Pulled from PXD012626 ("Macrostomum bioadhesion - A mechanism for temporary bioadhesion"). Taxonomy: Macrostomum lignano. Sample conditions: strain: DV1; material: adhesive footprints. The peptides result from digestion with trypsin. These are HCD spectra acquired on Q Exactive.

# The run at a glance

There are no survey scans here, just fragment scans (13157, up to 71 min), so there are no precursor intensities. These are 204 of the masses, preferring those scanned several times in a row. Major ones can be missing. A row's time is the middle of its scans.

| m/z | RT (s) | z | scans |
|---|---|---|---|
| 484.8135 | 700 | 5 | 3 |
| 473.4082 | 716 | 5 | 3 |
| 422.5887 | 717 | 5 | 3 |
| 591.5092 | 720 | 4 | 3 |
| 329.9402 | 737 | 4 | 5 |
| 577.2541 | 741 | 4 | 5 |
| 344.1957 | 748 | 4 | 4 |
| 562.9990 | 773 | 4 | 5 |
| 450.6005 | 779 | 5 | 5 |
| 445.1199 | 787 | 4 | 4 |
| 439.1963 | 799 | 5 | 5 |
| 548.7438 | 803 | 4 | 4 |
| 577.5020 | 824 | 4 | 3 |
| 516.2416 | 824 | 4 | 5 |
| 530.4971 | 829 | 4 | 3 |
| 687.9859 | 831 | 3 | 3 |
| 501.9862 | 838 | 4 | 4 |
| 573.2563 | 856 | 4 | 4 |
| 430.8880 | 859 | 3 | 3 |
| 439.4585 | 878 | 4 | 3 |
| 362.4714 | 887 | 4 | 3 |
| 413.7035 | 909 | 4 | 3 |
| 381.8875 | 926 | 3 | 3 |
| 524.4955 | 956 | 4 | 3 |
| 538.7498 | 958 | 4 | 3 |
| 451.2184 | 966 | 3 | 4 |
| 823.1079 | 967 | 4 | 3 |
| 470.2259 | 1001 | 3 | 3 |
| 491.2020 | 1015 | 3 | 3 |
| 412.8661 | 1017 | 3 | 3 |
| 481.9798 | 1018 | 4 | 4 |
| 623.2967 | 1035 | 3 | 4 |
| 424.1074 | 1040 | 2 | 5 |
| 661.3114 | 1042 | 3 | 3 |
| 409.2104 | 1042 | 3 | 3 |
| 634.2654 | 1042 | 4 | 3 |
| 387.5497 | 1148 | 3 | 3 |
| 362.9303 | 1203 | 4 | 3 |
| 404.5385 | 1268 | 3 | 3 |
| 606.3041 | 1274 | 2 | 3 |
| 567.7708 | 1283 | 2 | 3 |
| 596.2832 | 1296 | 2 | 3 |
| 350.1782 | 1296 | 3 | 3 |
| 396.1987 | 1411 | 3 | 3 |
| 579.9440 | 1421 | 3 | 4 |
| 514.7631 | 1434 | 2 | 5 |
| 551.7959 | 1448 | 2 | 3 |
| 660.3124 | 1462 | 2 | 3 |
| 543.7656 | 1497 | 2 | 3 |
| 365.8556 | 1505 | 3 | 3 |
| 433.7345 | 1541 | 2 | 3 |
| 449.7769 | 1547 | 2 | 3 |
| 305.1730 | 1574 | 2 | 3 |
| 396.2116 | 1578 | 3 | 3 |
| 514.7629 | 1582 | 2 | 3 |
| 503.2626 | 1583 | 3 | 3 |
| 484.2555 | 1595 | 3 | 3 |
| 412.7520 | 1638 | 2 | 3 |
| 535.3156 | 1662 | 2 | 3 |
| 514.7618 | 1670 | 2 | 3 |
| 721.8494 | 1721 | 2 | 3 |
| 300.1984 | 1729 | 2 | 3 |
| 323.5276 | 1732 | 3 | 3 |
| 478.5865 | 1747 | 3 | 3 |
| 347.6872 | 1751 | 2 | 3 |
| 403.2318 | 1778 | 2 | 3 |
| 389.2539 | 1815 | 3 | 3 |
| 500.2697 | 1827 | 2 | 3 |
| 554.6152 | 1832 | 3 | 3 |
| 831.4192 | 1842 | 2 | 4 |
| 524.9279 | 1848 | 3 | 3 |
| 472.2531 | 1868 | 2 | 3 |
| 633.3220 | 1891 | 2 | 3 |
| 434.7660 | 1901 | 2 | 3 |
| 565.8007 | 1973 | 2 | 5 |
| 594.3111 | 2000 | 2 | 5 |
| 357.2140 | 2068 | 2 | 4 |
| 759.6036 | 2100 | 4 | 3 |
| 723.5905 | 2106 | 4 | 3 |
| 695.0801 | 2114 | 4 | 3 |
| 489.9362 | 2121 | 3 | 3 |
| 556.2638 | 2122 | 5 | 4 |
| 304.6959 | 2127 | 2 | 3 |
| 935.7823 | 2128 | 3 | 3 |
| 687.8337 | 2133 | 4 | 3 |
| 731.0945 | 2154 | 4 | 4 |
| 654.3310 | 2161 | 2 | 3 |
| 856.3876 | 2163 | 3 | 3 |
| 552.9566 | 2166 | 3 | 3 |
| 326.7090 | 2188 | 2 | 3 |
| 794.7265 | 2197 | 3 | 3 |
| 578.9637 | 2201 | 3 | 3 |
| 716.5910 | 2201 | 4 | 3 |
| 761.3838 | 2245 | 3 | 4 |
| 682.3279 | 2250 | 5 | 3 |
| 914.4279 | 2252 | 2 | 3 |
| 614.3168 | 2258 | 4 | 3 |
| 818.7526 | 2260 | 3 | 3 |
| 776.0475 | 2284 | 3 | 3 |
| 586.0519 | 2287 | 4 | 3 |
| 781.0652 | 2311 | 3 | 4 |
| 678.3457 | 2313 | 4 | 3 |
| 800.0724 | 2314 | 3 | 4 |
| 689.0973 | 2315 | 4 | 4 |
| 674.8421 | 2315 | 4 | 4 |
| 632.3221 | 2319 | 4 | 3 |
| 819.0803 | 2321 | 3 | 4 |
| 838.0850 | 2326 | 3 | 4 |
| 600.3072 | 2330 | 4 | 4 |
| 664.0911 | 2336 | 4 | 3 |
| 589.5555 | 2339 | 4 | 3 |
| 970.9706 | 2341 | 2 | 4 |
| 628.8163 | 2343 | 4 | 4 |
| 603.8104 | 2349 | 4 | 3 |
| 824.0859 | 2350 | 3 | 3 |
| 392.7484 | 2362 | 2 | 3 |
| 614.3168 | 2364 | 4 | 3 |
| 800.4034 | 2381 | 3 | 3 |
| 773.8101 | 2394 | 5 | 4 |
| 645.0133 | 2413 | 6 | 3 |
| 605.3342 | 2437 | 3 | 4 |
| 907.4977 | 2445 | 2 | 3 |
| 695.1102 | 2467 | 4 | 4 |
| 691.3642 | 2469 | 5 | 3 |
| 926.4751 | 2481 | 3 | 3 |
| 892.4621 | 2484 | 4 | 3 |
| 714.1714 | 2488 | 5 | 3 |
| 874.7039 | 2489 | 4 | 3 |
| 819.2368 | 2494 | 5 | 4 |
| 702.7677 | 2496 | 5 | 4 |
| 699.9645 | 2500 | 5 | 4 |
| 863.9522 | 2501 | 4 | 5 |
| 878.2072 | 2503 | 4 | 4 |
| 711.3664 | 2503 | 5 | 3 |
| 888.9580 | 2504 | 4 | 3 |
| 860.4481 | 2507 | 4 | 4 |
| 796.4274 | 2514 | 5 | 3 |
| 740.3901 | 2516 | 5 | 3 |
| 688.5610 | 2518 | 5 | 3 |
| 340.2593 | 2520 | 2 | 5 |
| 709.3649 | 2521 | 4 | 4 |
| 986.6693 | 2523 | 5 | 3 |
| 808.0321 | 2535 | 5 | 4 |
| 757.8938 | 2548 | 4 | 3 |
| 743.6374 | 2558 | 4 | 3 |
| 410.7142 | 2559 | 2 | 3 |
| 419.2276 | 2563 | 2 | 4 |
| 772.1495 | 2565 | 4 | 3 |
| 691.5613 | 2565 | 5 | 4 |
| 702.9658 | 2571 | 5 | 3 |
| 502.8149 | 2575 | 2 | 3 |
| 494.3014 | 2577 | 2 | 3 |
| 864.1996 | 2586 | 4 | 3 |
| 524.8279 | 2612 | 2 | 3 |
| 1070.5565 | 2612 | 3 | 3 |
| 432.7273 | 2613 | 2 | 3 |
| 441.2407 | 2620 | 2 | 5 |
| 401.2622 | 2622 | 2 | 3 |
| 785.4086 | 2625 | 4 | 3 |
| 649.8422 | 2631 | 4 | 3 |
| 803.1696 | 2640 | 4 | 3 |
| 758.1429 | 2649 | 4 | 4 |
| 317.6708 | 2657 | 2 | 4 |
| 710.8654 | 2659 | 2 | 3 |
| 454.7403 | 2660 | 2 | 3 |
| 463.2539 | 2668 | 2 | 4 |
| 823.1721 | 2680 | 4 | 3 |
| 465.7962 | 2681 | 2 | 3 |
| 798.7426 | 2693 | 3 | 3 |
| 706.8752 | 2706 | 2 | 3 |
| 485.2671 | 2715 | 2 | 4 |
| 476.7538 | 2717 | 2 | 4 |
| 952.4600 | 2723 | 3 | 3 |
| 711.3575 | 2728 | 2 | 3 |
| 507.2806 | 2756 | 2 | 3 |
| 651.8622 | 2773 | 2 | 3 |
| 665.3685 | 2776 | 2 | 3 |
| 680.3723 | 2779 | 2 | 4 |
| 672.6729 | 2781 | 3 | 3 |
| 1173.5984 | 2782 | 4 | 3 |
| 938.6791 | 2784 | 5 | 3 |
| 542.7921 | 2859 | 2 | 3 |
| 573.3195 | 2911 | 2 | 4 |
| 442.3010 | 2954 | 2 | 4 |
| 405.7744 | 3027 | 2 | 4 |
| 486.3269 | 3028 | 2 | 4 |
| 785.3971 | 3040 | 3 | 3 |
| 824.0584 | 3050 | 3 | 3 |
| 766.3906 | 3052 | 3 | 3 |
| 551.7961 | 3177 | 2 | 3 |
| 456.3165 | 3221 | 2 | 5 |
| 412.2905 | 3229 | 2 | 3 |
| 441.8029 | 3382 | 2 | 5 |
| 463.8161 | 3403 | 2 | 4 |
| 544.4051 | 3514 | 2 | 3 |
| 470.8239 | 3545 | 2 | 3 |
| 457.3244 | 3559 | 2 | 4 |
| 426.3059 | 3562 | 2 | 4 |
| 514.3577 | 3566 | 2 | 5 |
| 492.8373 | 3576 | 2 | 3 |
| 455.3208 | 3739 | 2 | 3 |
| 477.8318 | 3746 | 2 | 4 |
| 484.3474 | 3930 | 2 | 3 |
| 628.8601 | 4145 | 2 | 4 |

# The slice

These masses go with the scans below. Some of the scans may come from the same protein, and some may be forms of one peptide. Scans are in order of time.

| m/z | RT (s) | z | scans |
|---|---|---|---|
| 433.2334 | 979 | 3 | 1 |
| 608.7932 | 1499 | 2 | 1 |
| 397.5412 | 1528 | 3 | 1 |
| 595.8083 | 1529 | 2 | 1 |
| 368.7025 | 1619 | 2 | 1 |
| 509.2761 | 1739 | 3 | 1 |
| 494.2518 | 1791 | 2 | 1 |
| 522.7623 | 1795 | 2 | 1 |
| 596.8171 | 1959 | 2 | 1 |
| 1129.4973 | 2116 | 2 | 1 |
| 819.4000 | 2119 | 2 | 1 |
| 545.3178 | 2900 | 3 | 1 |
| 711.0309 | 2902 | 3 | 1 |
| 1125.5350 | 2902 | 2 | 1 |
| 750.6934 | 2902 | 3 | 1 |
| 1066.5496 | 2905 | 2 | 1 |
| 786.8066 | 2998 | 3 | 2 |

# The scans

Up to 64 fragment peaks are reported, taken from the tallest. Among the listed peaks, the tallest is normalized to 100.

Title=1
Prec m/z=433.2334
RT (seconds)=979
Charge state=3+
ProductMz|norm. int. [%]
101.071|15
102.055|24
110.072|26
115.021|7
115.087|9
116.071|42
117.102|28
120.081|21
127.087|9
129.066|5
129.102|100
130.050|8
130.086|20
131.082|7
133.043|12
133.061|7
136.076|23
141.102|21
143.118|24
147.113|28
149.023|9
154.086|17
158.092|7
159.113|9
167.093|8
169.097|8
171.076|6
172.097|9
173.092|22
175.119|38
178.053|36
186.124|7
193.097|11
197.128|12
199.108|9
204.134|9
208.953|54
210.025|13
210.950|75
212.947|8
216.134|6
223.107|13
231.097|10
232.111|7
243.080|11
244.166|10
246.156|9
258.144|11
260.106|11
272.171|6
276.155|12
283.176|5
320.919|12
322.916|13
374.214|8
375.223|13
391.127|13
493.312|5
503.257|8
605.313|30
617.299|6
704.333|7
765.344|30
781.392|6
Fragment assignments: {"Q immonium": 101.071, "E immonium": 102.055, "y1-NH3": 158.092, "y1": 175.119, "b1": 186.124, "y2": 246.156, "b2": 283.176, "y3": 374.214, "b4": 493.312, "y4": 503.257, "y5": 617.299, "y6": 704.333}
Candidates:
1. (cam)-KPPLTSNEQAR 0.20
2. K(cam)PPLTSNEQAR 0.10
The fragments leave the site open.

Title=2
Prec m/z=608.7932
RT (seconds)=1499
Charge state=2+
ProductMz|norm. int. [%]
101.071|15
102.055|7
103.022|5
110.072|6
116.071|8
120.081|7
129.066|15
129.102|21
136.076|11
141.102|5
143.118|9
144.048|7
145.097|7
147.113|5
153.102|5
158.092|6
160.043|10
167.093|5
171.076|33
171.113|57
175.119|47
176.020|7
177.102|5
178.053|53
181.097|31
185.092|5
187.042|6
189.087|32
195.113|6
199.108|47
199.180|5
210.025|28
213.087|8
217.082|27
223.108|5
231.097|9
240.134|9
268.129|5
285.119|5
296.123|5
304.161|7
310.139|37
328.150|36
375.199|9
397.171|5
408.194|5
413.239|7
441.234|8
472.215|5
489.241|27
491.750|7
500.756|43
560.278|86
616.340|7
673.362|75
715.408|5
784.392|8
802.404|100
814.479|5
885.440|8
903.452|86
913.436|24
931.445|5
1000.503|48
Fragment assignments: {"E immonium": 102.055, "y1-NH3": 158.092, "internal-PT-CO": 171.113, "y1": 175.119, "internal-PT-H2O": 181.097, "internal-DP-CO": 185.092, "a2": 189.087, "internal-PT": 199.108, "internal-DP": 213.087, "b2": 217.082, "internal-TE": 231.097, "b3-H2O": 296.123, "y2": 304.161, "internal-PTE-H2O": 310.139, "internal-PTE": 328.150, "y3": 375.199, "b4-H2O": 397.171, "internal-PTEI": 441.234, "y4-NH3": 472.215, "y4": 489.241, "y9-H2O++": 491.750, "y9++": 500.756, "y5": 560.278, "y6": 673.362, "y7-H2O": 784.392, "y7": 802.404, "y8-H2O": 885.440, "y8": 903.452, "y9": 1000.503}
Candidates:
1. TDPTEIANAER 0.99

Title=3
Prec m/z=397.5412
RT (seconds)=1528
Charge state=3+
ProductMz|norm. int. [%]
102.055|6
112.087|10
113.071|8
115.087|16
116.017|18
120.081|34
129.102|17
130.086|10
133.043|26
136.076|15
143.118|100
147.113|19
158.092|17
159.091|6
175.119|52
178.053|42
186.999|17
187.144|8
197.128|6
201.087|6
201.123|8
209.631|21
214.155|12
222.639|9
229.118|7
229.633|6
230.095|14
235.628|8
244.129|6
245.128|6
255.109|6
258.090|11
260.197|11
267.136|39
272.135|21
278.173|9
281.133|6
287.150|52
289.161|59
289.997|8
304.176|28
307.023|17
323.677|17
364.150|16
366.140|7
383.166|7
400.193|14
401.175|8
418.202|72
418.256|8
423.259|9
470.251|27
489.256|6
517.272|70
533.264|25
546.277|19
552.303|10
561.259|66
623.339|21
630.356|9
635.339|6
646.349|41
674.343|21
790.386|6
Fragment assignments: {"E immonium": 102.055, "R-NH3 immonium": 112.087, "F immonium": 120.081, "C(cam) immonium": 133.043, "y1-NH3": 158.092, "y1": 175.119, "internal-VE-CO": 201.123, "internal-VE": 229.118, "internal-PC(cam)-CO": 230.095, "internal-PC(cam)": 258.090, "y2-NH3": 272.135, "b4++": 281.133, "b2-NH3": 287.150, "y2": 289.161, "b2": 304.176, "y3-H2O": 400.193, "y3-NH3": 401.175, "y3": 418.202, "y4": 517.272, "a4": 533.264, "b4": 561.259, "y5": 630.356, "a5": 646.349, "b5": 674.343, "y6": 790.386}
Candidates:
1. FRPC(cam)IVENR 0.99

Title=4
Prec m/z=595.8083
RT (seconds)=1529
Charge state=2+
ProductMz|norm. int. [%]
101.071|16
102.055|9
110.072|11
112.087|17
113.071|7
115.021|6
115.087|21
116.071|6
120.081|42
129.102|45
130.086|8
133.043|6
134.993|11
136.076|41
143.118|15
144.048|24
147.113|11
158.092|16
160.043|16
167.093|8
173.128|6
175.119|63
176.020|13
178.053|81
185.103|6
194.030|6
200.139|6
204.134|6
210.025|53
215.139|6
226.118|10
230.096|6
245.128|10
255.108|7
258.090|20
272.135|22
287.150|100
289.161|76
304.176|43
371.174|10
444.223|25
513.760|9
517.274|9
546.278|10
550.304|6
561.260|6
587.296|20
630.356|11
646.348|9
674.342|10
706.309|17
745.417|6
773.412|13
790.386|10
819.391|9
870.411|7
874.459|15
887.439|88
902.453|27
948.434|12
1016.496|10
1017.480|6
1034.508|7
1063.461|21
The same neutral mass as scan 3, at another charge and at about the same time. The peaks in common include scan 3's b2, b4, b5, y1, y2, y4, y5 and y6.
Fragment assignments: {"E immonium": 102.055, "R-NH3 immonium": 112.087, "F immonium": 120.081, "C(cam) immonium": 133.043, "y1-NH3": 158.092, "y1": 175.119, "internal-PC(cam)-CO": 230.096, "internal-PC(cam)": 258.090, "y2-NH3": 272.135, "b2-NH3": 287.150, "y2": 289.161, "b2": 304.176, "internal-PC(cam)I": 371.174, "y7++": 444.223, "y8-NH3++": 513.760, "y4": 517.274, "b4": 561.260, "parent-NH3++": 587.296, "y5": 630.356, "a5": 646.348, "b5": 674.342, "a6": 745.417, "b6": 773.412, "y6": 790.386, "y7-NH3": 870.411, "a7": 874.459, "y7": 887.439, "b7": 902.453, "b8": 1016.496}
Candidates:
1. FRPC(cam)IVENR 0.99
Likely also present: KDEIC(cam)GAGWR, 2+, precursor 596.28. Ions: y5 546.278, y6 706.309, y7 819.391, y8 948.434, y9 1063.461

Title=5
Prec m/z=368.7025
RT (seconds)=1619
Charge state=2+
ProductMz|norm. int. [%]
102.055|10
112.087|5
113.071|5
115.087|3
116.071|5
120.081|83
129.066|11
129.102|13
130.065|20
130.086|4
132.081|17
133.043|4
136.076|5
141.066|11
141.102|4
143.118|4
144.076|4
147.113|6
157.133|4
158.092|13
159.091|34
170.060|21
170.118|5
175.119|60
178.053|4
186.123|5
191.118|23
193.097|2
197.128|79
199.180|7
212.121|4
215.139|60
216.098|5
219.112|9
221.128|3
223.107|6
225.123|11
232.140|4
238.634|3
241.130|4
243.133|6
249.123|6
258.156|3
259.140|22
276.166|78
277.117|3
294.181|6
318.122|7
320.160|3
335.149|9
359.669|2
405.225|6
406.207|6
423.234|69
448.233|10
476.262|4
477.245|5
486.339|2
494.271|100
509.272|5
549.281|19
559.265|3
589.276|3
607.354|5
Fragment assignments: no ion series assigned
Candidates: unassigned

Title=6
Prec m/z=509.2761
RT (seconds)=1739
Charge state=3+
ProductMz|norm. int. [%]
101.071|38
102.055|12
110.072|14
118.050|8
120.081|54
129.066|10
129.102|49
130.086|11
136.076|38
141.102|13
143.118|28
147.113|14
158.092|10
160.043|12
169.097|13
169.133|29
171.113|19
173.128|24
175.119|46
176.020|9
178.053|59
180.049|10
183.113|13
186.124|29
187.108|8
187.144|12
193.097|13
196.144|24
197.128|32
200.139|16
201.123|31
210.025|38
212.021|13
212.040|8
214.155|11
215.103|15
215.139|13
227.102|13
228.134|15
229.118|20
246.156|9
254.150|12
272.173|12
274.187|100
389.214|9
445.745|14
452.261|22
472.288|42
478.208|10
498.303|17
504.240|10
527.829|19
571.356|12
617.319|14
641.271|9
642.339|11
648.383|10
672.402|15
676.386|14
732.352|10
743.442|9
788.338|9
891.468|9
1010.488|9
Fragment assignments: {"a1": 101.071, "y1-NH3": 158.092, "y1": 175.119, "a2": 214.155, "y2": 274.187, "y3": 389.214, "b8-H2O++": 445.745, "b4-NH3": 452.261, "y4": 504.240, "y5": 617.319, "y11++": 642.339, "b6-NH3": 648.383, "y6": 732.352, "b8-NH3": 891.468}
Candidates:
1. QLARPVQDLDDVR via the M+1 peak 0.99

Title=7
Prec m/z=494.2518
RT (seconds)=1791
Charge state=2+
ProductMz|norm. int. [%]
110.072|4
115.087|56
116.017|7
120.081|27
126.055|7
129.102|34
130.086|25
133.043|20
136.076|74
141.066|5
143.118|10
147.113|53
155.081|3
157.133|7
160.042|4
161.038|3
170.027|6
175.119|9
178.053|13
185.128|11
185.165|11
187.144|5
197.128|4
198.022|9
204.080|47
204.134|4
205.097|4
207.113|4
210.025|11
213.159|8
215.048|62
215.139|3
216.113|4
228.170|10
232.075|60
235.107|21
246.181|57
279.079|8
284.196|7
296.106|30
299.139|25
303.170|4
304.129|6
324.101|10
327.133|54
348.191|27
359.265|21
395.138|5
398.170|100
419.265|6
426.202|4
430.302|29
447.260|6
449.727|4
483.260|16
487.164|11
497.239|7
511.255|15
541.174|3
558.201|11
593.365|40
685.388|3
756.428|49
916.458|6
Fragment assignments: {"y1-H2O": 129.102, "y1-NH3": 130.086, "C(cam) immonium": 133.043, "Y immonium": 136.076, "y1": 147.113, "a2": 204.080, "y2-H2O": 228.170, "b2": 232.075, "y2": 246.181, "internal-AIV": 284.196, "internal-YAI": 348.191, "y3": 359.265, "b3": 395.138, "internal-YYA": 398.170, "y4": 430.302, "internal-YAIV": 447.260, "internal-C(cam)YY": 487.164, "internal-YYAI": 511.255, "b4": 558.201, "y5": 593.365, "y6": 756.428, "y7": 916.458}
Candidates:
1. AC(cam)YYAIVK 0.99

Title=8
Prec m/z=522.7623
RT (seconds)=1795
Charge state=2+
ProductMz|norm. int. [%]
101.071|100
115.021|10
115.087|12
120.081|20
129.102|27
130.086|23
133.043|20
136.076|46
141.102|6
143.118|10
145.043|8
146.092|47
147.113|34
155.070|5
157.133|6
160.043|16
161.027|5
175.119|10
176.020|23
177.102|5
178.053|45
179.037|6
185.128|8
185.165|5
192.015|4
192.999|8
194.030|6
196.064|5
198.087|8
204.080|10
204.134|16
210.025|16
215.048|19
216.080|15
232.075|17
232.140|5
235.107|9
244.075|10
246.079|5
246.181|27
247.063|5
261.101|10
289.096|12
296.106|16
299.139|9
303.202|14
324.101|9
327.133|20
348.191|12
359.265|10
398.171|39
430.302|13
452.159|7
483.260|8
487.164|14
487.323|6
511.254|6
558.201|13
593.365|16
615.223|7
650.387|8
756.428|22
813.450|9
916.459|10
Against scan 7, this peptide measures about 57.02 Da heavier. Shared peaks include that scan's y1, y2, y3, y4, y5, y6 and y7. Moved by the same mass: that scan's b2 to 289.096, b3 to 452.159, b4 to 615.223.
Fragment assignments: {"a1": 101.071, "y1-H2O": 129.102, "y1-NH3": 130.086, "C(cam) immonium": 133.043, "Y immonium": 136.076, "y1": 147.113, "y2": 246.181, "a2": 261.101, "b2": 289.096, "internal-YAI": 348.191, "y3": 359.265, "internal-YYA": 398.171, "y4": 430.302, "b3": 452.159, "internal-C(cam)YY": 487.164, "internal-YYAI": 511.254, "internal-C(cam)YYA": 558.201, "y5": 593.365, "b4": 615.223, "y6": 756.428, "y7": 916.459}
Candidates:
1. (cam)-AC(cam)YYAIVK 0.90

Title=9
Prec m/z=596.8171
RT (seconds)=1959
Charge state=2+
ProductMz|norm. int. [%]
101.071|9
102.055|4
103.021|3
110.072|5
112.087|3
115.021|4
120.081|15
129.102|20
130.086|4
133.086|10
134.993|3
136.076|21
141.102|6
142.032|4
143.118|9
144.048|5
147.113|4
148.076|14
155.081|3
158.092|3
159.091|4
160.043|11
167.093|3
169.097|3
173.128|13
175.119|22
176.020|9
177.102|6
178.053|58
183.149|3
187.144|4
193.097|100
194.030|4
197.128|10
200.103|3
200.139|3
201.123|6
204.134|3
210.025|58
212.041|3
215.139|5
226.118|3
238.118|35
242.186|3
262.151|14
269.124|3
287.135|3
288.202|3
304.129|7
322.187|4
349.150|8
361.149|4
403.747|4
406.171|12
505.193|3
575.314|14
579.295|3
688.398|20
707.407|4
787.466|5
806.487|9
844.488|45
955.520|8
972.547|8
Fragment assignments: {"Q immonium": 101.071, "E immonium": 102.055, "R-NH3 immonium": 112.087, "Y immonium": 136.076, "y1-NH3": 158.092, "y1": 175.119, "a1": 193.097, "y2-NH3": 287.135, "b2": 349.150, "b3": 406.171, "y5": 575.314, "y6": 688.398, "y7": 787.466, "y8": 844.488, "y9-NH3": 955.520, "y9": 972.547}
Candidates:
1. (cam)-YQGVIGTLER 0.90

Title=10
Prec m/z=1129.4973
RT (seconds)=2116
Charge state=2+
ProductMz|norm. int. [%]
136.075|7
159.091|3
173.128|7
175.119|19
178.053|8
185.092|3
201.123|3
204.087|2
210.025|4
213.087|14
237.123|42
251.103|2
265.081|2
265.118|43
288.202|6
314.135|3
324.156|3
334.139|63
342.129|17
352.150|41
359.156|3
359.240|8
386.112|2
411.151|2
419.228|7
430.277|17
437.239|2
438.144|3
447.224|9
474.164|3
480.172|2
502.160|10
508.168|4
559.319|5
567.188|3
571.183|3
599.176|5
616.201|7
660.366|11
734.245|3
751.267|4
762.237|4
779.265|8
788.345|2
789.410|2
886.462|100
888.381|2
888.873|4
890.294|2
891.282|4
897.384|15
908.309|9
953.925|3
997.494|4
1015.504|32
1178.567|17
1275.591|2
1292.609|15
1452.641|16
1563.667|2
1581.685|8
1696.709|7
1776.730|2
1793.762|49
Fragment assignments: {"Y immonium": 136.075, "internal-SL-CO": 173.128, "y1": 175.119, "internal-PD-CO": 185.092, "internal-SL": 201.123, "internal-PD": 213.087, "a2": 237.123, "internal-YS": 251.103, "b2": 265.118, "y2": 288.202, "a3": 324.156, "b3-H2O": 334.139, "internal-PDE": 342.129, "b3": 352.150, "y3": 359.240, "y4": 430.277, "internal-C(cam)NY": 438.144, "b4-H2O": 447.224, "internal-PDEC(cam)": 502.160, "y5": 559.319, "internal-EC(cam)NY": 567.188, "internal-PDEC(cam)N": 616.201, "y6": 660.366, "internal-PDEC(cam)NY": 779.265, "b7-H2O": 788.345, "y7": 789.410, "y8": 886.462, "y15-H2O++": 888.381, "y15-NH3++": 888.873, "y15++": 897.384, "y16++": 953.925, "y9-H2O": 997.494, "y9": 1015.504, "y10": 1178.567, "y11-NH3": 1275.591, "y11": 1292.609, "y12": 1452.641, "y13-H2O": 1563.667, "y13": 1581.685, "y14": 1696.709, "y15-NH3": 1776.730, "y15": 1793.762}
Candidates:
1. TYSLPDEC(cam)NYEPETEAAIR 0.99

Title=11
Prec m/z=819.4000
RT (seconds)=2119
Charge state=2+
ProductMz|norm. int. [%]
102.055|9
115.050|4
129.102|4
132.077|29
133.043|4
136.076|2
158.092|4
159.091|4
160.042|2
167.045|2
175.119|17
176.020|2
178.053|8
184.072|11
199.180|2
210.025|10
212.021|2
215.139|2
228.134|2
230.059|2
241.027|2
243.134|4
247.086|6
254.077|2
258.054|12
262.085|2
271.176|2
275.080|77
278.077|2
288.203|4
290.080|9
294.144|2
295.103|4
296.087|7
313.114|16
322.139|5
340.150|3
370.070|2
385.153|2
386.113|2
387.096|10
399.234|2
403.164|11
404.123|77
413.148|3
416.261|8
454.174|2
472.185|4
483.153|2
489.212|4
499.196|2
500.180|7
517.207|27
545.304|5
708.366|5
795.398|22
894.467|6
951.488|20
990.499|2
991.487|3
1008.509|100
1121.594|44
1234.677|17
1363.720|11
Fragment assignments: {"E immonium": 102.055, "internal-GG": 115.050, "C(cam) immonium": 133.043, "Y immonium": 136.076, "y1-NH3": 158.092, "y1": 175.119, "internal-EL-CO": 215.139, "internal-IGG": 228.134, "internal-EL": 243.134, "a2": 247.086, "b2-NH3": 258.054, "internal-C(cam)E-CO": 262.085, "y2-NH3": 271.176, "b2": 275.080, "y2": 288.203, "internal-C(cam)E": 290.080, "internal-C(cam)EL-H2O": 385.153, "b3-H2O": 386.113, "b3-NH3": 387.096, "y3-NH3": 399.234, "internal-C(cam)EL": 403.164, "b3": 404.123, "y3": 416.261, "a4": 489.212, "b4-H2O": 499.196, "b4-NH3": 500.180, "b4": 517.207, "y4": 545.304, "y5": 708.366, "y6": 795.398, "y7": 894.467, "y8": 951.488, "y9-H2O": 990.499, "y9-NH3": 991.487, "y9": 1008.509, "y10": 1121.594, "y11": 1234.677, "y12": 1363.720}
Candidates:
1. NC(cam)ELIGGVSYEQIR 0.99

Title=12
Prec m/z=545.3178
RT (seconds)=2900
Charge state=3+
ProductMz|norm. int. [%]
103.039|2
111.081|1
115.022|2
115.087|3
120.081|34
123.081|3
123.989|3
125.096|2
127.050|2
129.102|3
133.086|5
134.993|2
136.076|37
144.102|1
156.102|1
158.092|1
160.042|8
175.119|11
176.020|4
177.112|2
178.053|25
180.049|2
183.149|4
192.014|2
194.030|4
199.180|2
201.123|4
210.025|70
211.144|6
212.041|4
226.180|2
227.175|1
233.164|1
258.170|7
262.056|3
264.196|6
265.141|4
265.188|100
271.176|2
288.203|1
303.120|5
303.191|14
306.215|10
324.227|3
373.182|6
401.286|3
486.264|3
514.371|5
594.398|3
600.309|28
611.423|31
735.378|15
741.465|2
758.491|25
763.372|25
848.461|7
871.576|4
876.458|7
Fragment assignments: {"F immonium": 120.081, "Y immonium": 136.076, "y1-NH3": 158.092, "y1": 175.119, "internal-PL-CO": 183.149, "internal-LL-CO": 199.180, "internal-PL": 211.144, "internal-LL": 227.175, "y2-NH3": 271.176, "y2": 288.203, "y5++": 306.215, "internal-PLL": 324.227, "b3": 373.182, "y3": 401.286, "b4": 486.264, "y4": 514.371, "y5-NH3": 594.398, "b5": 600.309, "y5": 611.423, "a6": 735.378, "y6-NH3": 741.465, "y6": 758.491, "b6": 763.372, "a7": 848.461, "y7": 871.576, "b7": 876.458}
Candidates:
1. RTDLNYIFPLLLR 0.99

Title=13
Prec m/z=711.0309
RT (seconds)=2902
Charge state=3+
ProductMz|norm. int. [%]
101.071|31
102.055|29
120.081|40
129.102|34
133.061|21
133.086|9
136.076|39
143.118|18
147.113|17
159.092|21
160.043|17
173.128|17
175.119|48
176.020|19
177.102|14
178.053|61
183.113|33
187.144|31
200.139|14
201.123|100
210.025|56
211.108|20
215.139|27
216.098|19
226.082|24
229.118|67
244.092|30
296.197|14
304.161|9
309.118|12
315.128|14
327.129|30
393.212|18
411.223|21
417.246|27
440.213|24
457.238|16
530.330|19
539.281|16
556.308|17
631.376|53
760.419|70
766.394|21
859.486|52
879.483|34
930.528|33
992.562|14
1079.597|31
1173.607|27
Fragment assignments: {"a1": 101.071, "E immonium": 102.055, "y1": 175.119, "b2": 216.098, "y2": 304.161, "internal-NEA": 315.128, "b3-NH3": 327.129, "y3": 417.246, "b4-NH3": 440.213, "b4": 457.238, "y4": 530.330, "b5-NH3": 539.281, "b5": 556.308, "y5": 631.376, "y6": 760.419, "y7": 859.486, "y8": 930.528, "y10": 1173.607}
Candidates:
1. QSQLVESSVNEAVETILER 0.99
Likely also present: EVLSLLDDYLIK, 2+, precursor 710.90. Ions: y1 147.113, b2 229.118, y6 766.394, y7 879.483, y8 992.562, y9 1079.597

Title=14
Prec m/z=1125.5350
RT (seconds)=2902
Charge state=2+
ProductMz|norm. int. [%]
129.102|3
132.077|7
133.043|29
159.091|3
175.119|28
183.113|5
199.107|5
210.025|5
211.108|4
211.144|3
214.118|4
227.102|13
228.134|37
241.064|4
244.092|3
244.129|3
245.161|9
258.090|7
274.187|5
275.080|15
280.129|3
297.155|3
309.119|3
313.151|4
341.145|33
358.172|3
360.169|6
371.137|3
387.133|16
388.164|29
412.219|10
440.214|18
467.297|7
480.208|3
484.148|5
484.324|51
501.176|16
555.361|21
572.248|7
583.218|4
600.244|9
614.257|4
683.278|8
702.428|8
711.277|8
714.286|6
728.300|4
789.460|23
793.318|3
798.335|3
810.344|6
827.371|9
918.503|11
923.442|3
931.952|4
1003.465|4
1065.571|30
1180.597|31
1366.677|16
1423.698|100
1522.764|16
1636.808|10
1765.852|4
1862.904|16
Fragment assignments: {"C(cam) immonium": 133.043, "W immonium": 159.091, "y1": 175.119, "internal-PE-CO": 199.107, "b2-NH3": 211.108, "internal-PL": 211.144, "internal-NV": 214.118, "internal-PE": 227.102, "b2": 228.134, "internal-EN": 244.092, "internal-C(cam)P": 258.090, "y2": 274.187, "internal-NC(cam)": 275.080, "internal-PEN": 341.145, "a3": 360.169, "b3-NH3": 371.137, "internal-C(cam)PE": 387.133, "b3": 388.164, "internal-PENV": 440.214, "y4-NH3": 467.297, "y4": 484.324, "internal-NC(cam)PE": 501.176, "y5": 555.361, "b5": 614.257, "y6": 702.428, "b6-NH3": 711.277, "b6": 728.300, "y7": 789.460, "b7-NH3": 810.344, "b7": 827.371, "y8": 918.503, "y16-NH3++": 923.442, "y16++": 931.952, "y17-NH3++": 1003.465, "y9": 1065.571, "y10": 1180.597, "y11": 1366.677, "y12": 1423.698, "y13": 1522.764, "y14": 1636.808, "y15": 1765.852, "y16": 1862.904}
Candidates:
1. INC(cam)PENVGWDFESFAPLVR 0.99

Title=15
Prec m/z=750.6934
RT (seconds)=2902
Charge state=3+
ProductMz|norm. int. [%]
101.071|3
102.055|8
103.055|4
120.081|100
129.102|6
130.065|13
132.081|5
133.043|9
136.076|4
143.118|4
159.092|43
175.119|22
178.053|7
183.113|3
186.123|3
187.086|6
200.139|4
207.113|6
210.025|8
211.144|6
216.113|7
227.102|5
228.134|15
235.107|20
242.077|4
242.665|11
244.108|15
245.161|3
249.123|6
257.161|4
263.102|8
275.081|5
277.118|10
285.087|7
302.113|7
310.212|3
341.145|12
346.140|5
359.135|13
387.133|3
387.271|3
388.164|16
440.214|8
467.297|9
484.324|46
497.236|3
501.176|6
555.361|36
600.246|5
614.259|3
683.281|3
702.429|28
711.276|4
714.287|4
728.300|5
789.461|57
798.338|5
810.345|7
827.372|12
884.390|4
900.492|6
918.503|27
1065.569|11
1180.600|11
Same neutral mass as scan 14, in a different charge state and at about the same time. The peaks in common include scan 14's y1, y4, y5, y6, y7, y8, y9 and y10.
Fragment assignments: {"E immonium": 102.055, "F immonium": 120.081, "C(cam) immonium": 133.043, "W immonium": 159.092, "y1": 175.119, "a2": 200.139, "internal-SF-CO": 207.113, "internal-PL": 211.144, "internal-GW-CO": 216.113, "internal-PE": 227.102, "b2": 228.134, "internal-SF": 235.107, "y4++": 242.665, "internal-GW": 244.108, "internal-FE-CO": 249.123, "y2-NH3": 257.161, "internal-DF": 263.102, "internal-NC(cam)": 275.081, "internal-FE": 277.118, "internal-WD": 302.113, "internal-PLV": 310.212, "internal-PEN": 341.145, "internal-GWD": 359.135, "internal-C(cam)PE": 387.133, "y3": 387.271, "b3": 388.164, "internal-PENV": 440.214, "y4-NH3": 467.297, "y4": 484.324, "internal-PENVG": 497.236, "internal-NC(cam)PE": 501.176, "y5": 555.361, "b5": 614.259, "y6": 702.429, "b6-NH3": 711.276, "b6": 728.300, "y7": 789.461, "b7-NH3": 810.345, "b7": 827.372, "b8": 884.390, "y8-H2O": 900.492, "y8": 918.503, "y9": 1065.569, "y10": 1180.600}
Candidates:
1. INC(cam)PENVGWDFESFAPLVR 0.99

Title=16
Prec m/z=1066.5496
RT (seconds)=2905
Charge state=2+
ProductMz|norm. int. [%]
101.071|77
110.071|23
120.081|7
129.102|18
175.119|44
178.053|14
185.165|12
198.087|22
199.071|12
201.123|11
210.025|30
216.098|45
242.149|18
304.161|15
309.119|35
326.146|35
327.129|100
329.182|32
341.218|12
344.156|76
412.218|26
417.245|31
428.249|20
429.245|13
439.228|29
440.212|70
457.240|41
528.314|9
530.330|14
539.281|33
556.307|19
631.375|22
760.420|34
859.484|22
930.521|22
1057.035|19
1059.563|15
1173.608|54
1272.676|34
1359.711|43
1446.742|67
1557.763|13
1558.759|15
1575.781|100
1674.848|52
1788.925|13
Fragment assignments: {"a1": 101.071, "y1": 175.119, "b2-H2O": 198.087, "b2-NH3": 199.071, "b2": 216.098, "internal-QL": 242.149, "y2": 304.161, "b3-H2O": 326.146, "b3-NH3": 327.129, "internal-SQL": 329.182, "internal-QLV": 341.218, "b3": 344.156, "y3": 417.245, "internal-SQLV": 428.249, "a4": 429.245, "b4-H2O": 439.228, "b4-NH3": 440.212, "b4": 457.240, "a5": 528.314, "y4": 530.330, "b5-NH3": 539.281, "b5": 556.307, "y5": 631.375, "y6": 760.420, "y7": 859.484, "y8": 930.521, "parent-H2O++": 1057.035, "y9": 1059.563, "y10": 1173.608, "y11": 1272.676, "y12": 1359.711, "y13": 1446.742, "y14-H2O": 1557.763, "y14-NH3": 1558.759, "y14": 1575.781, "y15": 1674.848}
Candidates:
1. QSQLVESSVNEAVETILER via the M+1 peak 0.99

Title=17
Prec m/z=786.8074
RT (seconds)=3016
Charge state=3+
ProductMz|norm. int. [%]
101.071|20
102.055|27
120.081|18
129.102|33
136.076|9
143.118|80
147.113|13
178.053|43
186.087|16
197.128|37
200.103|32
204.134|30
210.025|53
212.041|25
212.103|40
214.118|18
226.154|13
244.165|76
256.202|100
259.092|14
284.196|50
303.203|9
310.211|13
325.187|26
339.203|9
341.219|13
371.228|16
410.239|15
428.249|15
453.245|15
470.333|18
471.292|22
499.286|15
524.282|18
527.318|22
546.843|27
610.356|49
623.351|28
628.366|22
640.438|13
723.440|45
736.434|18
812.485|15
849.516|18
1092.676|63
Fragment assignments: {"Q immonium": 101.071, "y1-H2O": 129.102, "a1": 143.118, "y1": 147.113, "internal-QG": 186.087, "internal-AQ": 200.103, "internal-PN": 212.103, "internal-GGV": 214.118, "y2-H2O": 226.154, "y2": 244.165, "a2": 256.202, "b2": 284.196, "internal-VLP": 310.211, "internal-LPN": 325.187, "b3": 371.228, "b4-H2O": 410.239, "b4": 428.249, "internal-PNIQ": 453.245, "y4": 470.333, "internal-PNIQA": 524.282, "b5": 527.318, "y10++": 546.843, "b6-H2O": 610.356, "internal-PNIQAV": 623.351, "b6": 628.366, "y6": 640.438, "b7-H2O": 723.440, "b8": 812.485, "y10": 1092.676}
Candidates:
1. (cam)-LLSGVTIAQGGVLPNIQAVLLPK 0.75

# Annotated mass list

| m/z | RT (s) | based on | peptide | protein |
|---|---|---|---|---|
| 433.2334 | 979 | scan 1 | (cam)-KPPLTSNEQAR (only a guess) | Dynein heavy chain 5, axonemal (A0A1I8IQE7), if the peptide is right |
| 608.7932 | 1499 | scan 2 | TDPTEIANAER | Uncharacterized protein (A0A267EB74) |
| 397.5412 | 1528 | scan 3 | FRPC(cam)IVENR | Uncharacterized protein (A0A267EB74) |
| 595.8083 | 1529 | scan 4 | FRPC(cam)IVENR | Uncharacterized protein (A0A267EB74) |
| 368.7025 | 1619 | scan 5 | unassigned | - |
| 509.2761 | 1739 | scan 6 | QLARPVQDLDDVR via the M+1 peak | Dynein heavy chain 5, axonemal (A0A1I8IQE7) |
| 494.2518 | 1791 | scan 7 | AC(cam)YYAIVK | Uncharacterized protein (A0A267EB74) |
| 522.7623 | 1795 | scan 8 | (cam)-AC(cam)YYAIVK | Uncharacterized protein (A0A267EB74) |
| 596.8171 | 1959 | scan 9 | (cam)-YQGVIGTLER | Large ribosomal subunit protein uL13 (A0A1I8IJI0) |
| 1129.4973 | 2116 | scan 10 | TYSLPDEC(cam)NYEPETEAAIR | Uncharacterized protein (A0A267EB74) |
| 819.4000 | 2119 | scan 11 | NC(cam)ELIGGVSYEQIR | Uncharacterized protein (A0A267EB74) |
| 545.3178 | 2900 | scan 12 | RTDLNYIFPLLLR | Dynein heavy chain 5, axonemal (A0A1I8IQE7) |
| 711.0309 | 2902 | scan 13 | QSQLVESSVNEAVETILER | Dynein heavy chain 5, axonemal (A0A1I8IQE7) |
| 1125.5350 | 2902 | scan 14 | INC(cam)PENVGWDFESFAPLVR | Uncharacterized protein (A0A267EB74) |
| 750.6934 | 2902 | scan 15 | INC(cam)PENVGWDFESFAPLVR | Uncharacterized protein (A0A267EB74) |
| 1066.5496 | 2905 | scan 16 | QSQLVESSVNEAVETILER via the M+1 peak | Dynein heavy chain 5, axonemal (A0A1I8IQE7) |
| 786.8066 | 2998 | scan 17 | (cam)-LLSGVTIAQGGVLPNIQAVLLPK (uncertain) | Histone H2A (A0A267DYZ3), if the peptide is right |

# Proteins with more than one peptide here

- Scans 2, 3, 4, 7, 8, 10, 11, 14 and 15: 6 peptides of Uncharacterized protein (BOX15_Mlig029205g1, A0A267EB74). These scans cover residues 44-62, 104-114, 124-146 and 155-181 of its 193 residues.
- Scans 6, 12, 13 and 16: 3 peptides of Dynein heavy chain 5, axonemal (A0A1I8IQE7). These scans cover residues 1058-1076, 1386-1398 and 4723-4735 of its 4755 residues. Scan 1 may belong here too.